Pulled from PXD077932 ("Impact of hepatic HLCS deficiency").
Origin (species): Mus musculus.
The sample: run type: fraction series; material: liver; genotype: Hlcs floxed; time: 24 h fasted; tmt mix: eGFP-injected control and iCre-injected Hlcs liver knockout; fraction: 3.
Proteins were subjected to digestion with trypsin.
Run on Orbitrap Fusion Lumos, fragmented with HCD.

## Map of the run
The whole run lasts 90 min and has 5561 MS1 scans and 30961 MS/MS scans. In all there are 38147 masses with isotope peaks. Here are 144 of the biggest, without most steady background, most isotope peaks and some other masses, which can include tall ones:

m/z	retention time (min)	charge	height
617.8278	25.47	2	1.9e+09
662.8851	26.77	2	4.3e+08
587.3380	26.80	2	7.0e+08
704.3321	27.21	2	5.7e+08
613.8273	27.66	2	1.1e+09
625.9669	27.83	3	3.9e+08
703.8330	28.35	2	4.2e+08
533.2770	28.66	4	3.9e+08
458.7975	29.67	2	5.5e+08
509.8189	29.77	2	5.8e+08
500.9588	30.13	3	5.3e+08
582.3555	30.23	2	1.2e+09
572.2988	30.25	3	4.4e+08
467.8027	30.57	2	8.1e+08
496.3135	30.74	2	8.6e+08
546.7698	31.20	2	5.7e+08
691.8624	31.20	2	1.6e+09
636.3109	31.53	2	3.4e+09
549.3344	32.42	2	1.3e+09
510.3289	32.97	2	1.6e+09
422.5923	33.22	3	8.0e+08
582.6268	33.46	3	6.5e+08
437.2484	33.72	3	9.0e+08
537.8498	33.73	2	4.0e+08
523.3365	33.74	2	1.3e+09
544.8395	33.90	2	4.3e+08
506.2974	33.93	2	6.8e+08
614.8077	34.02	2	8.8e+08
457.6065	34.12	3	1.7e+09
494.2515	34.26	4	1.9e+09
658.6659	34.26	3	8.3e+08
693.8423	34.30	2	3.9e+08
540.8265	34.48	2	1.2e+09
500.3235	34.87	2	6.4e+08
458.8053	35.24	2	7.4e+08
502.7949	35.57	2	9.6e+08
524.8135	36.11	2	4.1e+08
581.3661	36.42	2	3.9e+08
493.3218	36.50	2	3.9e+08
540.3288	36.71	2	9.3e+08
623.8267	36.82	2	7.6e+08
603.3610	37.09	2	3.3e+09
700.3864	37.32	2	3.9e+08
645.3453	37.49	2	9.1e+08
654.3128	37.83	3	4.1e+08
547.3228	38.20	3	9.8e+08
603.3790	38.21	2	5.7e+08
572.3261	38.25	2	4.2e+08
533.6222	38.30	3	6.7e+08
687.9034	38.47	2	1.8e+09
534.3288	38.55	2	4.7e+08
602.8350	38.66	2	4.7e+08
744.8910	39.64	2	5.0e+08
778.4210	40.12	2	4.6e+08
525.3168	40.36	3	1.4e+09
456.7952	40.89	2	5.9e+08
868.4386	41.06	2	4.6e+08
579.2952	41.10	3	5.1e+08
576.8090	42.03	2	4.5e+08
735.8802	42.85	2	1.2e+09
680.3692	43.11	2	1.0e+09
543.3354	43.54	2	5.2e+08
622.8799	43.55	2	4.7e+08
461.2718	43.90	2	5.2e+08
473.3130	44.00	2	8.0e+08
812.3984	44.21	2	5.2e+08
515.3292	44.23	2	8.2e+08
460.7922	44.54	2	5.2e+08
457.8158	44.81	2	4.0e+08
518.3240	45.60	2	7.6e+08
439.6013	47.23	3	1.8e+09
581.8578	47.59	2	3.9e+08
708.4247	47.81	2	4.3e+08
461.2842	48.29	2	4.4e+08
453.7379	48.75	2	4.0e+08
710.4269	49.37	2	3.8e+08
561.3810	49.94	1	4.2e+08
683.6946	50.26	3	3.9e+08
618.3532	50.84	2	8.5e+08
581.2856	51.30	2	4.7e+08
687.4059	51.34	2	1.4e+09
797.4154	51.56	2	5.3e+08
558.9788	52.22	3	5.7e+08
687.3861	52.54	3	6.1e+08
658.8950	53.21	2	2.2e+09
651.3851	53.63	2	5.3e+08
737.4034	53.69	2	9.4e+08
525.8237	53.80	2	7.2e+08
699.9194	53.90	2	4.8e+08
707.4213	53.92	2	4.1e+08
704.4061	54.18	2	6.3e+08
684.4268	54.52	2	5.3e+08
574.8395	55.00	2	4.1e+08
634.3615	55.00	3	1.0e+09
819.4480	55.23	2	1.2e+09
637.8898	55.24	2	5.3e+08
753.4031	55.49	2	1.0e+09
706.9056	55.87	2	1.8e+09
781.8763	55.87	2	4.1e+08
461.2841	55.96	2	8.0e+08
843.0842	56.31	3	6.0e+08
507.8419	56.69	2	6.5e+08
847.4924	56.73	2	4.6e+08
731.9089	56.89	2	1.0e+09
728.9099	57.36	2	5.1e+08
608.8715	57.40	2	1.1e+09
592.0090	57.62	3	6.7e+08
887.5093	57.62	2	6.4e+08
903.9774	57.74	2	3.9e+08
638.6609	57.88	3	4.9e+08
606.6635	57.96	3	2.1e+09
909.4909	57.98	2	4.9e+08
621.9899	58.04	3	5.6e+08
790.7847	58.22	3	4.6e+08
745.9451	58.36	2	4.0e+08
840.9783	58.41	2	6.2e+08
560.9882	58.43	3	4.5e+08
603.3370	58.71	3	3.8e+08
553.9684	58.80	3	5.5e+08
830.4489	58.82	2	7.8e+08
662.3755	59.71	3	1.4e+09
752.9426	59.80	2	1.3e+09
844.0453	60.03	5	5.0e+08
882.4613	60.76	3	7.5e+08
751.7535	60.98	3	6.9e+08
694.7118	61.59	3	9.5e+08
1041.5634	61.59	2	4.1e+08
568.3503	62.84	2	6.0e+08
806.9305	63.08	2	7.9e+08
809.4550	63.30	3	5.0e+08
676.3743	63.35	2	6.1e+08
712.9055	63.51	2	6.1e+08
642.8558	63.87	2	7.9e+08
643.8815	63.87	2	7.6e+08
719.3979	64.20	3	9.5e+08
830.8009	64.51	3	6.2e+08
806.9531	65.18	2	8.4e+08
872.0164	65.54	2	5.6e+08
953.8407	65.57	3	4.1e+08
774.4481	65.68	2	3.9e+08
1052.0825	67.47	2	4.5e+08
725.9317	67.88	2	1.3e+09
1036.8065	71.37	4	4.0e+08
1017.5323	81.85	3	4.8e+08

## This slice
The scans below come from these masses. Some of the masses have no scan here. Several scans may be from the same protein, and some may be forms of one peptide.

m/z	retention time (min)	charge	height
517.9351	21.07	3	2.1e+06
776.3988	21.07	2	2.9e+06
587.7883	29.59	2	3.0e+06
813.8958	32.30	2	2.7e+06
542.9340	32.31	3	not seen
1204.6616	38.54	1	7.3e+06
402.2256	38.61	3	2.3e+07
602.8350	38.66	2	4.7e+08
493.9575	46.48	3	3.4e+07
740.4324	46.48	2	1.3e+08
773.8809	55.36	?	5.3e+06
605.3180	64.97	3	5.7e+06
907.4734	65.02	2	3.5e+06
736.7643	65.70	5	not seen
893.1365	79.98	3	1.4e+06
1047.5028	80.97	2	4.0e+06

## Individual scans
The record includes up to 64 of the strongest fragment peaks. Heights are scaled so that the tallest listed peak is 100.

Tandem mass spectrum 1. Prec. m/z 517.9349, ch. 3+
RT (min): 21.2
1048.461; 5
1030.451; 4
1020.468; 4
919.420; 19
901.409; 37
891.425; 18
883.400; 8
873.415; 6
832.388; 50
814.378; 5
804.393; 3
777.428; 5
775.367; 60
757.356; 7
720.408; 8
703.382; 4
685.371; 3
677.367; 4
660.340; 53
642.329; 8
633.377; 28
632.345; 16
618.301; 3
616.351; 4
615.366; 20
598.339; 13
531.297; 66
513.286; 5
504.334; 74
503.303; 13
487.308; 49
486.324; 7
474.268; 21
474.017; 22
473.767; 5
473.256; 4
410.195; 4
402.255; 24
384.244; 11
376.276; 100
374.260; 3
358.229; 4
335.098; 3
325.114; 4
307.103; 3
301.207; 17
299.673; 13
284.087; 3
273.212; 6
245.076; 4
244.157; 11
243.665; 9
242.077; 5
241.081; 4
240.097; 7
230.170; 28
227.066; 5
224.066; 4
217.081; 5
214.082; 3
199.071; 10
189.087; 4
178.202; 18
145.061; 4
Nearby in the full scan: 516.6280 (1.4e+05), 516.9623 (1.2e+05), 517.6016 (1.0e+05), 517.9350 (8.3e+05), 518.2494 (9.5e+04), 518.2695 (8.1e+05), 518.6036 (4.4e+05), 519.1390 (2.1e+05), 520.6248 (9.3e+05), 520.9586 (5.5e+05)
Ions assigned: y(1) +K[+229.1629] at 376.276, y(2) +Q at 504.334, y(3) +E at 633.377, y(4) +S at 720.408, y(5) +G at 777.428, b(1) +[+229.1629]-A at 301.207, b(2) +T at 402.255, b(3) +E at 531.297, b(4) +E at 660.340, b(5) +D at 775.367, b(6) +G at 832.388, b(7) +S at 919.420, b(8) +E at 1048.461, y(2)-H2O at 486.324, y(2)-NH3 at 487.308, y(2)-NH3 2+ at 244.157, y(3)-H2O at 615.366, y(3)-NH3 at 616.351, y(4)-NH3 at 703.382, b(2)-H2O at 384.244, b(3)-H2O at 513.286, b(4)-H2O at 642.329, b(5)-H2O at 757.356, b(6)-H2O at 814.378, b(7)-H2O at 901.409, b(8)-H2O at 1030.451, a(1) at 273.212, a(2) at 374.260, a(3) at 503.303, a(4) at 632.345, a(6) at 804.393, a(7) at 891.425, a(8) at 1020.468, internal-GS at 145.061, internal-SE-CO at 189.087, internal-SE-H2O at 199.071, internal-SE at 217.081, internal-ED-H2O at 227.066, internal-ED at 245.076, cleaved tag at 230.170
Best hit: [+229.1629]-ATEEDGSEQK[+229.1629] [0.99]
Source protein: Antithrombin-III (Serpinc1, P32261)

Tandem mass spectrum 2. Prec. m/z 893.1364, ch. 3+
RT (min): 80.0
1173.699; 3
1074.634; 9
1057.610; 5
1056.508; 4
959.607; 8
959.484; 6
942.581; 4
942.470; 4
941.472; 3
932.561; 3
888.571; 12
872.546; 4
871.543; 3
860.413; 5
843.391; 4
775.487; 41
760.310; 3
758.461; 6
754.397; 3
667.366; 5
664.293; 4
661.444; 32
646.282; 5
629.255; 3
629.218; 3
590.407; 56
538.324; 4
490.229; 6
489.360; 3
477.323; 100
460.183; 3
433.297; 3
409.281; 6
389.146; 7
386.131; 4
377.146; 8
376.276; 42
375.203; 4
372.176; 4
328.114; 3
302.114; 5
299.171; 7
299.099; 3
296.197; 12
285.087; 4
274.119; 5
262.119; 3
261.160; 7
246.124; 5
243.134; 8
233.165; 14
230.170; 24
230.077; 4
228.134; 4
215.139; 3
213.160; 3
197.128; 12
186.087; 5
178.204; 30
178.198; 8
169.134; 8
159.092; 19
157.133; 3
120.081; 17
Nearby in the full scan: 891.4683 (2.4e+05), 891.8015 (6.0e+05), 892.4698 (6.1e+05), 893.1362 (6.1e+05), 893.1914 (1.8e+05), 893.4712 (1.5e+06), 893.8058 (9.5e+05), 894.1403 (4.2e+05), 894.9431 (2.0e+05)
Ions assigned: y(1) +K[+229.1629] at 376.276, y(2) +T at 477.323, y(3) +I at 590.407, y(4) +A at 661.444, y(5) +N at 775.487, y(6) +L at 888.571, y(7) +A at 959.607, y(8) +D at 1074.634, b(2) +LF at 261.160, b(3) +N at 375.203, b(4) +D at 490.229, b(6) +SS at 664.293, b(8) +PV at 860.413, b(9) +V at 959.484, y(5)-NH3 at 758.461, y(6)-NH3 at 871.543, y(7)-NH3 at 942.581, y(8)-NH3 at 1057.610, b(6)-H2O at 646.282, b(8)-NH3 at 843.391, b(9)-H2O at 941.472, a(2) at 233.165, internal-PV-CO at 169.134, internal-NA at 186.087, internal-PV at 197.128, internal-VL at 213.160, internal-IT at 215.139, internal-LN at 228.134, internal-ND at 230.077, internal-LE at 243.134, internal-SW-CO at 246.124, internal-FN at 262.119, internal-SW at 274.119, internal-PVV at 296.197, internal-ALN at 299.171, internal-WD at 302.114, internal-LEE at 372.176, internal-FND at 377.146, internal-SWD at 389.146, internal-PVVL at 409.281, internal-SWDA at 460.183, internal-PVVLE at 538.324, internal-PVVLEE at 667.366, immonium F at 120.081, immonium W at 159.092, cleaved tag at 230.170, b(9)-H2O 13C at 942.470
Best hit: LFNDSSPVVLEESWDALNAITK[+229.1629] [0.99]
Source protein: Stalled ribosome sensor GCN1 (Gcn1, E9PVA8)

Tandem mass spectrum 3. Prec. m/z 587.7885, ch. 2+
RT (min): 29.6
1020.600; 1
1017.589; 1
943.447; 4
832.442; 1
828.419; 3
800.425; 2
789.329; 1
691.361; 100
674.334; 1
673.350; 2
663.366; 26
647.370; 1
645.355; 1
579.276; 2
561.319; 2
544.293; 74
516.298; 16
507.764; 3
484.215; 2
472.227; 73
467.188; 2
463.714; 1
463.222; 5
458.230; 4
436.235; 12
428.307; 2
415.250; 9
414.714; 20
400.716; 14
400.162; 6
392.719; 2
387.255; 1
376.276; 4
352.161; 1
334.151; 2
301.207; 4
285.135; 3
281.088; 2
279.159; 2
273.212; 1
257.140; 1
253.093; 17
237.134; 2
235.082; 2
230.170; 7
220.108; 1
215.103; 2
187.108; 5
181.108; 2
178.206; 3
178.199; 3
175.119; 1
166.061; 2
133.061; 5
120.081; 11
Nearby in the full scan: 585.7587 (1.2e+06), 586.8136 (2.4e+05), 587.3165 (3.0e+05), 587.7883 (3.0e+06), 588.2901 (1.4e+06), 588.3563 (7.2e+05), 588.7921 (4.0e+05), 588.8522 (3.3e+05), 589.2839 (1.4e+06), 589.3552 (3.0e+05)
Ions assigned: y(1) +N at 133.061, y(4) +HDV at 484.215, b(1) +[+229.1629]-A at 301.207, b(2) +N at 415.250, b(3) +E at 544.293, b(4) +F at 691.361, b(5) +H at 828.419, b(5) 2+ at 414.714, b(6) +D at 943.447, b(6) 2+ at 472.227, y(2)-NH3 at 215.103, y(4)-NH3 at 467.188, b(4)-H2O at 673.350, b(4)-NH3 at 674.334, b(6)-H2O 2+ at 463.222, b(6)-NH3 2+ at 463.714, a(1) at 273.212, a(2) at 387.255, a(3) at 516.298, a(4) at 663.366, a(5) at 800.425, p-NH3 2+ at 579.276, internal-HD at 253.093, internal-FH-CO at 257.140, internal-FH at 285.135, internal-HDV at 352.161, internal-FHD at 400.162, immonium F at 120.081, cleaved tag at 230.170
Best hit: [+229.1629]-ANEFHDVN [0.99]
Source protein: Thioredoxin-dependent peroxide reductase, mitochondrial (Prdx3, P20108)

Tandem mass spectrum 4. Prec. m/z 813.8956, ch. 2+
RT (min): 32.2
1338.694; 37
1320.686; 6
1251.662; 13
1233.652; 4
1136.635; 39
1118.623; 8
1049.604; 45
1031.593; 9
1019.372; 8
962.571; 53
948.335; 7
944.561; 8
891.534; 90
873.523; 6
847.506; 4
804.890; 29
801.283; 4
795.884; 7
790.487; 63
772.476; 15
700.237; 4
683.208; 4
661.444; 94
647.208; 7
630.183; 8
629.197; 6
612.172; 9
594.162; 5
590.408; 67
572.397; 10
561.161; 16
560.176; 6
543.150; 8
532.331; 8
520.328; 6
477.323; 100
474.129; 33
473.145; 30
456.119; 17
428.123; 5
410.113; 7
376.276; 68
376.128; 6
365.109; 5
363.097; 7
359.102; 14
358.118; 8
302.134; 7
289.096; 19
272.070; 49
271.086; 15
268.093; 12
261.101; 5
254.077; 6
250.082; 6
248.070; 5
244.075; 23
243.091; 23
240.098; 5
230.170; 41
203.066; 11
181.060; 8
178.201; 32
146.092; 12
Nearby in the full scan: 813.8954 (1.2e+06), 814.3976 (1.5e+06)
Ions assigned: y(1) +K[+229.1629] at 376.276, y(2) +T at 477.323, y(3) +L at 590.408, y(4) +A at 661.444, y(5) +E at 790.487, y(6) +T at 891.534, y(7) +A at 962.571, y(8) +S at 1049.604, y(9) +S at 1136.635, y(10) +D at 1251.662, y(11) +S at 1338.694, b(2) +QC[+57.0215] at 289.096, b(3) +S at 376.128, y(3)-H2O at 572.397, y(5)-H2O at 772.476, y(6)-H2O at 873.523, y(7)-H2O at 944.561, y(8)-H2O at 1031.593, y(9)-H2O at 1118.623, y(10)-H2O at 1233.652, y(11)-H2O at 1320.686, b(2)-H2O at 271.086, b(2)-NH3 at 272.070, b(3)-H2O at 358.118, b(3)-NH3 at 359.102, b(4)-H2O at 473.145, b(4)-NH3 at 474.129, b(5)-H2O at 560.176, b(5)-NH3 at 561.161, b(6)-H2O at 647.208, b(9)-H2O at 948.335, b(10)-H2O at 1019.372, a(2) at 261.101, p-H2O 2+ at 804.890, internal-SD at 203.066, internal-C[+57.0215]S at 248.070, internal-ATE at 302.134, internal-C[+57.0215]SD at 363.097, cleaved tag at 230.170
Best hit: QC[+57.0215]SDSSATEALTK[+229.1629] [0.99]
Source protein: Stalled ribosome sensor GCN1 (Gcn1, E9PVA8)

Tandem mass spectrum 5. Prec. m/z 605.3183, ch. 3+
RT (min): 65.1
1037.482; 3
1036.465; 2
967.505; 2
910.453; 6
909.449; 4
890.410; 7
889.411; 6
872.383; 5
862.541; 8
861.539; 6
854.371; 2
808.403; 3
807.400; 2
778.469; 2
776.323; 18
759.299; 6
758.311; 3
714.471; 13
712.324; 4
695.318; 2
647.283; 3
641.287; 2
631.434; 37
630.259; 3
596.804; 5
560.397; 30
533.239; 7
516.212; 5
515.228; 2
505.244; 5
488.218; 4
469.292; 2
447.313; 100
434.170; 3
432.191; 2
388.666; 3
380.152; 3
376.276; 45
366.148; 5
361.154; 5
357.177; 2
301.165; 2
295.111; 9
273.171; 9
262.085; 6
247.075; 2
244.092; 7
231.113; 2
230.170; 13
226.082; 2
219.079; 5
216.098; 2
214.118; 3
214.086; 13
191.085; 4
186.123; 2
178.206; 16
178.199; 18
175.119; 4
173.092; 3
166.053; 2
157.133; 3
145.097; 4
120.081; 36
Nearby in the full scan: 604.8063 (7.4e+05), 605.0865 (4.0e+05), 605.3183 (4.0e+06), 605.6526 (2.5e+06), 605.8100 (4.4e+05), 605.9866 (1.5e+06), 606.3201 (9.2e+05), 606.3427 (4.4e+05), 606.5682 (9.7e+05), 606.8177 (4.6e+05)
Ions assigned: y(1) +K[+229.1629] at 376.276, y(2) +A at 447.313, y(3) +I at 560.397, y(4) +A at 631.434, y(5) +M[+15.9949] at 778.469, b(4) at 434.170, b(5) +V at 533.239, b(6) +N at 647.283, b(7) +E at 776.323, b(8) +I at 889.411, y(5)-CH4SO at 714.471, y(6)-CH4SO at 861.539, b(5)-H2O at 515.228, b(5)-NH3 at 516.212, b(6)-NH3 at 630.259, b(7)-H2O at 758.311, b(7)-NH3 at 759.299, b(8)-NH3 at 872.383, a(5) at 505.244, internal-NV-CO at 186.123, internal-SM-CO at 191.085, internal-NV at 214.118, internal-NE-CO at 216.098, internal-SM at 219.079, internal-NE-H2O at 226.082, internal-NE at 244.092, internal-FM[+15.9949] at 295.111, internal-NEI at 357.177, internal-FM[+15.9949]A at 366.148, internal-SMNV at 432.191, immonium F at 120.081, cleaved tag at 230.170, b(8) 13C at 890.410
Best hit: TSMNVNEIFM[+15.9949]AIAK[+229.1629] [0.99]
Source protein: Ras-related protein Rab-5A (Rab5a, Q9CQD1)

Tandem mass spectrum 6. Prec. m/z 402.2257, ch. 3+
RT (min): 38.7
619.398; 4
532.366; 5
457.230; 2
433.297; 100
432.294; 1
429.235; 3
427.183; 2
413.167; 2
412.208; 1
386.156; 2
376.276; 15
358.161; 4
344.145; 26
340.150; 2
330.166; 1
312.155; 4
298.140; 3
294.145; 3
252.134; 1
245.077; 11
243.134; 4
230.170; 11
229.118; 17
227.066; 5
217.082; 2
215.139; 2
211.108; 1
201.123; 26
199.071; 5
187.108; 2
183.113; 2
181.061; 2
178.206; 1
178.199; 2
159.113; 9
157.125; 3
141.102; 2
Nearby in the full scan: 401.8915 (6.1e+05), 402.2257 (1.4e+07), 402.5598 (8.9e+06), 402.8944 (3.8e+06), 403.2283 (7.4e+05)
Ions assigned: y(1) +K[+229.1629] at 376.276, y(4) +TAA at 619.398, b(2) +DI at 229.118, b(4) +LD at 457.230, b(2)-H2O at 211.108, a(2) at 201.123, a(4) at 429.235, internal-LDE-H2O at 340.150, internal-LDE at 358.161, cleaved tag at 230.170
Best hit: DILDETAAK[+229.1629] [0.98]
Source protein: Immunity-related GTPase family M protein 2 (Irgm2, A0A140LIF8)

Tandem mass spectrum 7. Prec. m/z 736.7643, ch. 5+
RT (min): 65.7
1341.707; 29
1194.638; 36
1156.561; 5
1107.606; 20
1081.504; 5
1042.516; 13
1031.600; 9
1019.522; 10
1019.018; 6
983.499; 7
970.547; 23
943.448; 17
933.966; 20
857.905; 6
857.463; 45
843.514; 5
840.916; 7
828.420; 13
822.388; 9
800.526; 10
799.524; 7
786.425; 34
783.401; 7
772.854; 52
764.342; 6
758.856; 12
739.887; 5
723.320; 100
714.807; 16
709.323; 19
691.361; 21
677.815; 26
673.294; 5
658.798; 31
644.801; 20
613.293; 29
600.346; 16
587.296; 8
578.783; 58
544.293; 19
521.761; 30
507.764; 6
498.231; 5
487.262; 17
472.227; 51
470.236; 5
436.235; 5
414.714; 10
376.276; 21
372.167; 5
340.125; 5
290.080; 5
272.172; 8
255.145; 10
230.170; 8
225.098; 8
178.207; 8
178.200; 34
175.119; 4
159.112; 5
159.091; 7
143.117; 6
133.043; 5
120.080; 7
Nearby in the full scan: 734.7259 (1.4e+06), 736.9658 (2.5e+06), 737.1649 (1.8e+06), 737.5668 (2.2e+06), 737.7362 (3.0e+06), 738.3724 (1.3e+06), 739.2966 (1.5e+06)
Relative to scan 3, the neutral mass is about 2505.22 Da heavier. The peaks in common include that scan's b(3), b(4), b(5), b(5) 2+, b(6) and b(6) 2+.
Ions assigned: y(1) +R at 175.119, y(2) +P at 272.172, y(4) +NT at 487.262, y(5) +I at 600.346, y(6) +W at 786.425, y(7) +A at 857.463, y(8) +L at 970.547, y(9) +H at 1107.606, y(10) +S at 1194.638, y(11) +F at 1341.707, y(12) 2+ +H at 739.887, y(13) 2+ +S at 783.401, y(14) 2+ +D at 840.916, y(16) 2+ +SV at 933.966, y(17) 2+ +V at 983.499, y(18) 2+ +A at 1019.018, b(3) +[+229.1629]-ANE at 544.293, b(4) +F at 691.361, b(5) +H at 828.420, b(5) 2+ at 414.714, b(6) +D at 943.448, b(6) 2+ at 472.227, b(7) +V at 1042.516, b(7) 2+ at 521.761, b(8) +N at 1156.561, b(8) 2+ at 578.783, b(9) 2+ +C[+57.0215] at 658.798, b(10) 2+ +E at 723.320, b(11) 2+ +V at 772.854, b(12) 2+ +V at 822.388, b(13) 2+ +A at 857.905, y(2)-NH3 at 255.145, y(4)-NH3 at 470.236, b(10)-NH3 2+ at 714.807, b(11)-NH3 2+ at 764.342, internal-SH at 225.098, internal-C[+57.0215]E at 290.080, internal-DSH at 340.125, internal-SHF at 372.167, immonium F at 120.080, immonium C(cam) at 133.043, immonium W at 159.091, cleaved tag at 230.170, y(18) 2+ 13C at 1019.522
Best hit: [+229.1629]-ANEFHDVNC[+57.0215]EVVAVSVDSHFSHLAWINTPR [0.99]
Source protein: Thioredoxin-dependent peroxide reductase, mitochondrial (Prdx3, P20108)

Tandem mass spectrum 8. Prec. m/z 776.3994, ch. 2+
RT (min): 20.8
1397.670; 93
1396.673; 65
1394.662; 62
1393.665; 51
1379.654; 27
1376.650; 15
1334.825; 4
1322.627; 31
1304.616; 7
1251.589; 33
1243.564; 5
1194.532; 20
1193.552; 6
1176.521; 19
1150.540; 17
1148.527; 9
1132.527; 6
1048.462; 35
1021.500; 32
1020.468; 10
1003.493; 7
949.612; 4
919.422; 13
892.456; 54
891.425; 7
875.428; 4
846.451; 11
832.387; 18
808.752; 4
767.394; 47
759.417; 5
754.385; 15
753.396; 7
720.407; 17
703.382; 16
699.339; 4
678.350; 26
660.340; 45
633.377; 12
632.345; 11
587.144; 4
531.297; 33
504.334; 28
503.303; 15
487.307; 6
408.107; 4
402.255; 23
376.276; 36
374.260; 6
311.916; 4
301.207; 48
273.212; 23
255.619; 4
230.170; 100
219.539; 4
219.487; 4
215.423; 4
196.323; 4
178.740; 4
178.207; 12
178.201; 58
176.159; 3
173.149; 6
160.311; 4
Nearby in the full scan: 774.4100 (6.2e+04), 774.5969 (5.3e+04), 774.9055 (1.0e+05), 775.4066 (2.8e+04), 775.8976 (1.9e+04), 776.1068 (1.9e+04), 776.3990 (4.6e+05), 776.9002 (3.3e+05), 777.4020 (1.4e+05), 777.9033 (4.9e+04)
The same neutral mass as scan 1, in a different charge state and at about the same time. Shared peaks include scan 1's b(4), b(6), b(7), b(8), y(1), y(2), y(3) and y(4).
Ions assigned: y(1) +K[+229.1629] at 376.276, y(2) +Q at 504.334, y(3) +E at 633.377, y(4) +S at 720.407, y(6) +DG at 892.456, y(7) +E at 1021.500, y(8) +E at 1150.540, y(9) +T at 1251.589, b(1) +[+229.1629]-A at 301.207, b(2) +T at 402.255, b(3) +E at 531.297, b(4) +E at 660.340, b(6) +DG at 832.387, b(7) +S at 919.422, b(8) +E at 1048.462, b(9) +Q at 1176.521, y(2)-NH3 at 487.307, y(4)-NH3 at 703.382, y(5)-H2O at 759.417, y(6)-NH3 at 875.428, y(7)-H2O at 1003.493, y(8)-H2O at 1132.527, a(1) at 273.212, a(2) at 374.260, a(3) at 503.303, a(4) at 632.345, a(7) at 891.425, a(8) at 1020.468, a(9) at 1148.527, p-H2O 2+ at 767.394, cleaved tag at 230.170
Best hit: [+229.1629]-ATEEDGSEQK[+229.1629] [0.99]
Source protein: Antithrombin-III (Serpinc1, P32261)

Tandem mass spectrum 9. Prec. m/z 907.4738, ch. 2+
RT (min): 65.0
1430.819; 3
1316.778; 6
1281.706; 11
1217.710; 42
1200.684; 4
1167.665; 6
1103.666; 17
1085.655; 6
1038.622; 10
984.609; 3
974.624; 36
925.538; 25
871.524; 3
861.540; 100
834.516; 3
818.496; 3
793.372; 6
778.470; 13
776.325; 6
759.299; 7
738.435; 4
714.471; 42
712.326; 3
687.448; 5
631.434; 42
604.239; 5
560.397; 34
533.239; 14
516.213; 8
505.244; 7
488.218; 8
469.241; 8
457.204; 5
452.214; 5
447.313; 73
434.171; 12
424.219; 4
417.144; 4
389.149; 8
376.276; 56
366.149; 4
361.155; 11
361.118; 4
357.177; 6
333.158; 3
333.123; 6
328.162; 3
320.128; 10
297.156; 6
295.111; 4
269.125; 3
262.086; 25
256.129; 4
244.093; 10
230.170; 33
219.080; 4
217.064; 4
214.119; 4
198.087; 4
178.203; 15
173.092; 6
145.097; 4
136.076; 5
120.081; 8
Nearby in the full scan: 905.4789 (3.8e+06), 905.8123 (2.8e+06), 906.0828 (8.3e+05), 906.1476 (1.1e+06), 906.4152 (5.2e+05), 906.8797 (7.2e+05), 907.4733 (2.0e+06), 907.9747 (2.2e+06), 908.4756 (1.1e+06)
Same neutral mass as scan 5, in a different charge state and at about the same time. Recurring here: that scan's b(4), b(5), b(7), y(1), y(2), y(3), y(4) and y(5).
Ions assigned: y(1) +K[+229.1629] at 376.276, y(2) +A at 447.313, y(3) +I at 560.397, y(4) +A at 631.434, y(5) +M[+15.9949] at 778.470, y(6) +F at 925.538, y(7) +I at 1038.622, y(8) +E at 1167.665, y(9) +N at 1281.706, b(3) +TSM at 320.128, b(4) +N at 434.171, b(5) +V at 533.239, b(7) +NE at 776.325, y(5)-CH4SO at 714.471, y(6)-CH4SO at 861.540, y(7)-CH4SO at 974.624, y(8)-CH4SO at 1103.666, y(9)-CH4SO at 1217.710, y(10)-CH4SO at 1316.778, y(11)-CH4SO at 1430.819, b(4)-NH3 at 417.144, b(5)-NH3 at 516.213, b(7)-NH3 at 759.299, a(5) at 505.244, internal-NV at 214.119, internal-SM at 219.080, internal-NE at 244.093, internal-FM[+15.9949] at 295.111, internal-NVN at 328.162, internal-SMN at 333.123, internal-NEI at 357.177, internal-FM[+15.9949]A at 366.149, internal-NVNE at 457.204, immonium F at 120.081, cleaved tag at 230.170
Best hit: TSMNVNEIFM[+15.9949]AIAK[+229.1629] [0.99]
Source protein: Ras-related protein Rab-5A (Rab5a, Q9CQD1)

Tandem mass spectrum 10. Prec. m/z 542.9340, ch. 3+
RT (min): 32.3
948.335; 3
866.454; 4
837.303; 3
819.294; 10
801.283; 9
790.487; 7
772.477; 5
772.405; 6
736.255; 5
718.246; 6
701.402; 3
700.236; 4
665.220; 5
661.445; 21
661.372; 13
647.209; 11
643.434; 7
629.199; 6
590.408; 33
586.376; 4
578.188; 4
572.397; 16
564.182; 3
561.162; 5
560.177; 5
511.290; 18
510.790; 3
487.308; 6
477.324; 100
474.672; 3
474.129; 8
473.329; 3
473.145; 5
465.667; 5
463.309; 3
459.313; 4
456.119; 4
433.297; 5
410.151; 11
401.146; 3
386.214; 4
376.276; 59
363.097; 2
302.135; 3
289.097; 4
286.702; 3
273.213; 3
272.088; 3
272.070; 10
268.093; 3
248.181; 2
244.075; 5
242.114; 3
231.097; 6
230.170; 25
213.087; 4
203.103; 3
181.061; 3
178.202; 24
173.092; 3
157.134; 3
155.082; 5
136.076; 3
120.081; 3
The same neutral mass as scan 4, in a different charge state and at about the same time. Shared peaks include that scan's b(2), y(1), y(2), y(3), y(4) and y(5).
Ions assigned: y(1) +K[+229.1629] at 376.276, y(2) +T at 477.324, y(3) +L at 590.408, y(4) +A at 661.445, y(5) +E at 790.487, b(2) +QC[+57.0215] at 289.097, b(5) +SDS at 578.188, b(6) +S at 665.220, b(7) +A at 736.255, b(8) +T at 837.303, y(2)-H2O at 459.313, y(3)-H2O at 572.397, y(3)-H2O 2+ at 286.702, y(4)-H2O at 643.434, y(5)-H2O at 772.477, b(2)-NH3 at 272.070, b(4)-H2O at 473.145, b(4)-NH3 at 474.129, b(5)-H2O at 560.177, b(5)-NH3 at 561.162, b(6)-H2O at 647.209, b(7)-H2O at 718.246, b(8)-H2O at 819.294, b(9)-H2O at 948.335, internal-AT-H2O at 155.082, internal-AT at 173.092, internal-TE-CO at 203.103, internal-TE-H2O at 213.087, internal-TE at 231.097, internal-ATE at 302.135, internal-C[+57.0215]SD at 363.097, cleaved tag at 230.170
Best hit: QC[+57.0215]SDSSATEALTK[+229.1629] [0.99]
Source protein: Stalled ribosome sensor GCN1 (Gcn1, E9PVA8)

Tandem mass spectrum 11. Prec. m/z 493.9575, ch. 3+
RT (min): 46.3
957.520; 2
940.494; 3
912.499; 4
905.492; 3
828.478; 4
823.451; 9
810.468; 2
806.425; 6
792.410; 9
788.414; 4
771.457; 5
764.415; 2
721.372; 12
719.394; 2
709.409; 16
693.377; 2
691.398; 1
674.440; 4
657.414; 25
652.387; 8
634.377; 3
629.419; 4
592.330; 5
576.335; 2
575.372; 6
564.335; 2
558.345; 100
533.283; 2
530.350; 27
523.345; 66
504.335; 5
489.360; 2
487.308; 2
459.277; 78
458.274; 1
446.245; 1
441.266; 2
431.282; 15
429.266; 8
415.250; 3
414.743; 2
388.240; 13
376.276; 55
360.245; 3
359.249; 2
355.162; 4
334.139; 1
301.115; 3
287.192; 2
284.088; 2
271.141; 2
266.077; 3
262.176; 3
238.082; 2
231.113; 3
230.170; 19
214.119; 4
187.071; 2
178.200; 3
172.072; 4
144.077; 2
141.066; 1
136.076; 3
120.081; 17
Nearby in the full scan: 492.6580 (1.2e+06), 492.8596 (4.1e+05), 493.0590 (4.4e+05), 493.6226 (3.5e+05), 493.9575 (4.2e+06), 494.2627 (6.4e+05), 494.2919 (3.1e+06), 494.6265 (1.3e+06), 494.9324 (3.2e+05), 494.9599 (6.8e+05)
Ions assigned: y(1) +K[+229.1629] at 376.276, y(2) +F at 523.345, y(2) 2+ at 262.176, y(3) +E at 652.387, y(4) +G at 709.409, y(5) +N at 823.451, b(1) +[+229.1629]-G at 287.192, b(2) +T at 388.240, b(3) +A at 459.277, b(4) +V at 558.345, b(5) +V at 657.414, b(6) +N at 771.457, b(7) +G at 828.478, b(8) +E at 957.520, y(1)-NH3 at 359.249, y(3)-H2O at 634.377, y(4)-H2O at 691.398, y(5)-NH3 at 806.425, y(6)-NH3 at 905.492, b(3)-H2O at 441.266, b(7)-H2O at 810.468, b(8)-NH3 at 940.494, a(2) at 360.245, a(3) at 431.282, a(4) at 530.350, a(5) at 629.419, internal-NG-CO at 144.077, internal-NG at 172.072, internal-GE at 187.071, internal-VN at 214.119, internal-VNG at 271.141, internal-NGE at 301.115, internal-GEF at 334.139, immonium F at 120.081, cleaved tag at 230.170
Best hit: [+229.1629]-GTAVVNGEFK[+229.1629] [0.99]
Source protein: Thioredoxin-dependent peroxide reductase, mitochondrial (Prdx3, P20108)

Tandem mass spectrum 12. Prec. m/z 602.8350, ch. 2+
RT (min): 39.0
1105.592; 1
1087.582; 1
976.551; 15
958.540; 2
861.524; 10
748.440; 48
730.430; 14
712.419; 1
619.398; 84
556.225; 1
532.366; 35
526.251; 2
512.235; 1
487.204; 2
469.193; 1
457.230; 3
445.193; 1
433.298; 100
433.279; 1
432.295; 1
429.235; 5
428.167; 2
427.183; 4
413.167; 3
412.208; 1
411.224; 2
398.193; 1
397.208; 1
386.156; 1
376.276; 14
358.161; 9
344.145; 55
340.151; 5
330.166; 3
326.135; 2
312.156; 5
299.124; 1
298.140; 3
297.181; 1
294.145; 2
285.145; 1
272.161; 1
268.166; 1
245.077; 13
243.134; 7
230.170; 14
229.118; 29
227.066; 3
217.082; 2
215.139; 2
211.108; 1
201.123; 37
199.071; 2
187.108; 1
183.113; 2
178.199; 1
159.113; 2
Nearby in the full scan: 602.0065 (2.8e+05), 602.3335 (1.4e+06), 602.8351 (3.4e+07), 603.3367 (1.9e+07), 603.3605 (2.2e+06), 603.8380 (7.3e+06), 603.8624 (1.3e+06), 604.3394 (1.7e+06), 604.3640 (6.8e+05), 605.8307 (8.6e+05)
Ions assigned: y(1) +K[+229.1629] at 376.276, y(4) +TAA at 619.398, y(5) +E at 748.440, y(6) +L at 861.524, y(7) +D at 976.551, b(2) +DI at 229.118, b(3) +D at 344.145, b(4) +L at 457.230, y(5)-H2O at 730.430, y(7)-H2O at 958.540, b(2)-H2O at 211.108, b(3)-H2O at 326.135, a(2) at 201.123, a(4) at 429.235, internal-LE-CO at 215.139, internal-LE at 243.134, internal-DLE-H2O at 340.151, internal-DLE at 358.161, cleaved tag at 230.170
Best hit: DIDLETAAK[+229.1629] [0.75]

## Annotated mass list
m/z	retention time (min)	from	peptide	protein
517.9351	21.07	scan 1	[+229.1629]-ATEEDGSEQK[+229.1629]	Serpinc1
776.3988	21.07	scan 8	[+229.1629]-ATEEDGSEQK[+229.1629]	Serpinc1
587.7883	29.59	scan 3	[+229.1629]-ANEFHDVN	Prdx3
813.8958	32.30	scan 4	QC[+57.0215]SDSSATEALTK[+229.1629]	Gcn1
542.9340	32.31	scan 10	QC[+57.0215]SDSSATEALTK[+229.1629]	Gcn1
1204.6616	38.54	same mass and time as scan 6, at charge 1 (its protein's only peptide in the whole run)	DILDETAAK[+229.1629]	Irgm2 (rests on one peptide)
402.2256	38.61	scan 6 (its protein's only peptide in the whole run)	DILDETAAK[+229.1629]	Irgm2 (rests on one peptide)
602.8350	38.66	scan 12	DIDLETAAK[+229.1629] (uncertain)	-
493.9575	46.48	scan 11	[+229.1629]-GTAVVNGEFK[+229.1629]	Prdx3
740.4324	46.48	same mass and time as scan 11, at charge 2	[+229.1629]-GTAVVNGEFK[+229.1629]	Prdx3
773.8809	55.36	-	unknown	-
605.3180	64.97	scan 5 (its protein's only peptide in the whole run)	TSMNVNEIFM[+15.9949]AIAK[+229.1629]	Rab5a (rests on one peptide)
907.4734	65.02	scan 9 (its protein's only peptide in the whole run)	TSMNVNEIFM[+15.9949]AIAK[+229.1629]	Rab5a (rests on one peptide)
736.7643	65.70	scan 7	[+229.1629]-ANEFHDVNC[+57.0215]EVVAVSVDSHFSHLAWINTPR	Prdx3
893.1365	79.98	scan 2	LFNDSSPVVLEESWDALNAITK[+229.1629]	Gcn1
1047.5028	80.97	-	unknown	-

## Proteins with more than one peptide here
- Scans 2, 4 and 10: 2 peptides of Stalled ribosome sensor GCN1 (Gcn1, E9PVA8). These scans cover residues 328-340 and 2200-2221 of its 2671 residues.
- Scans 3, 7 and 11: 3 peptides of Thioredoxin-dependent peroxide reductase, mitochondrial (Prdx3, P20108). These scans cover residues 75-84 and 120-149 of its 257 residues.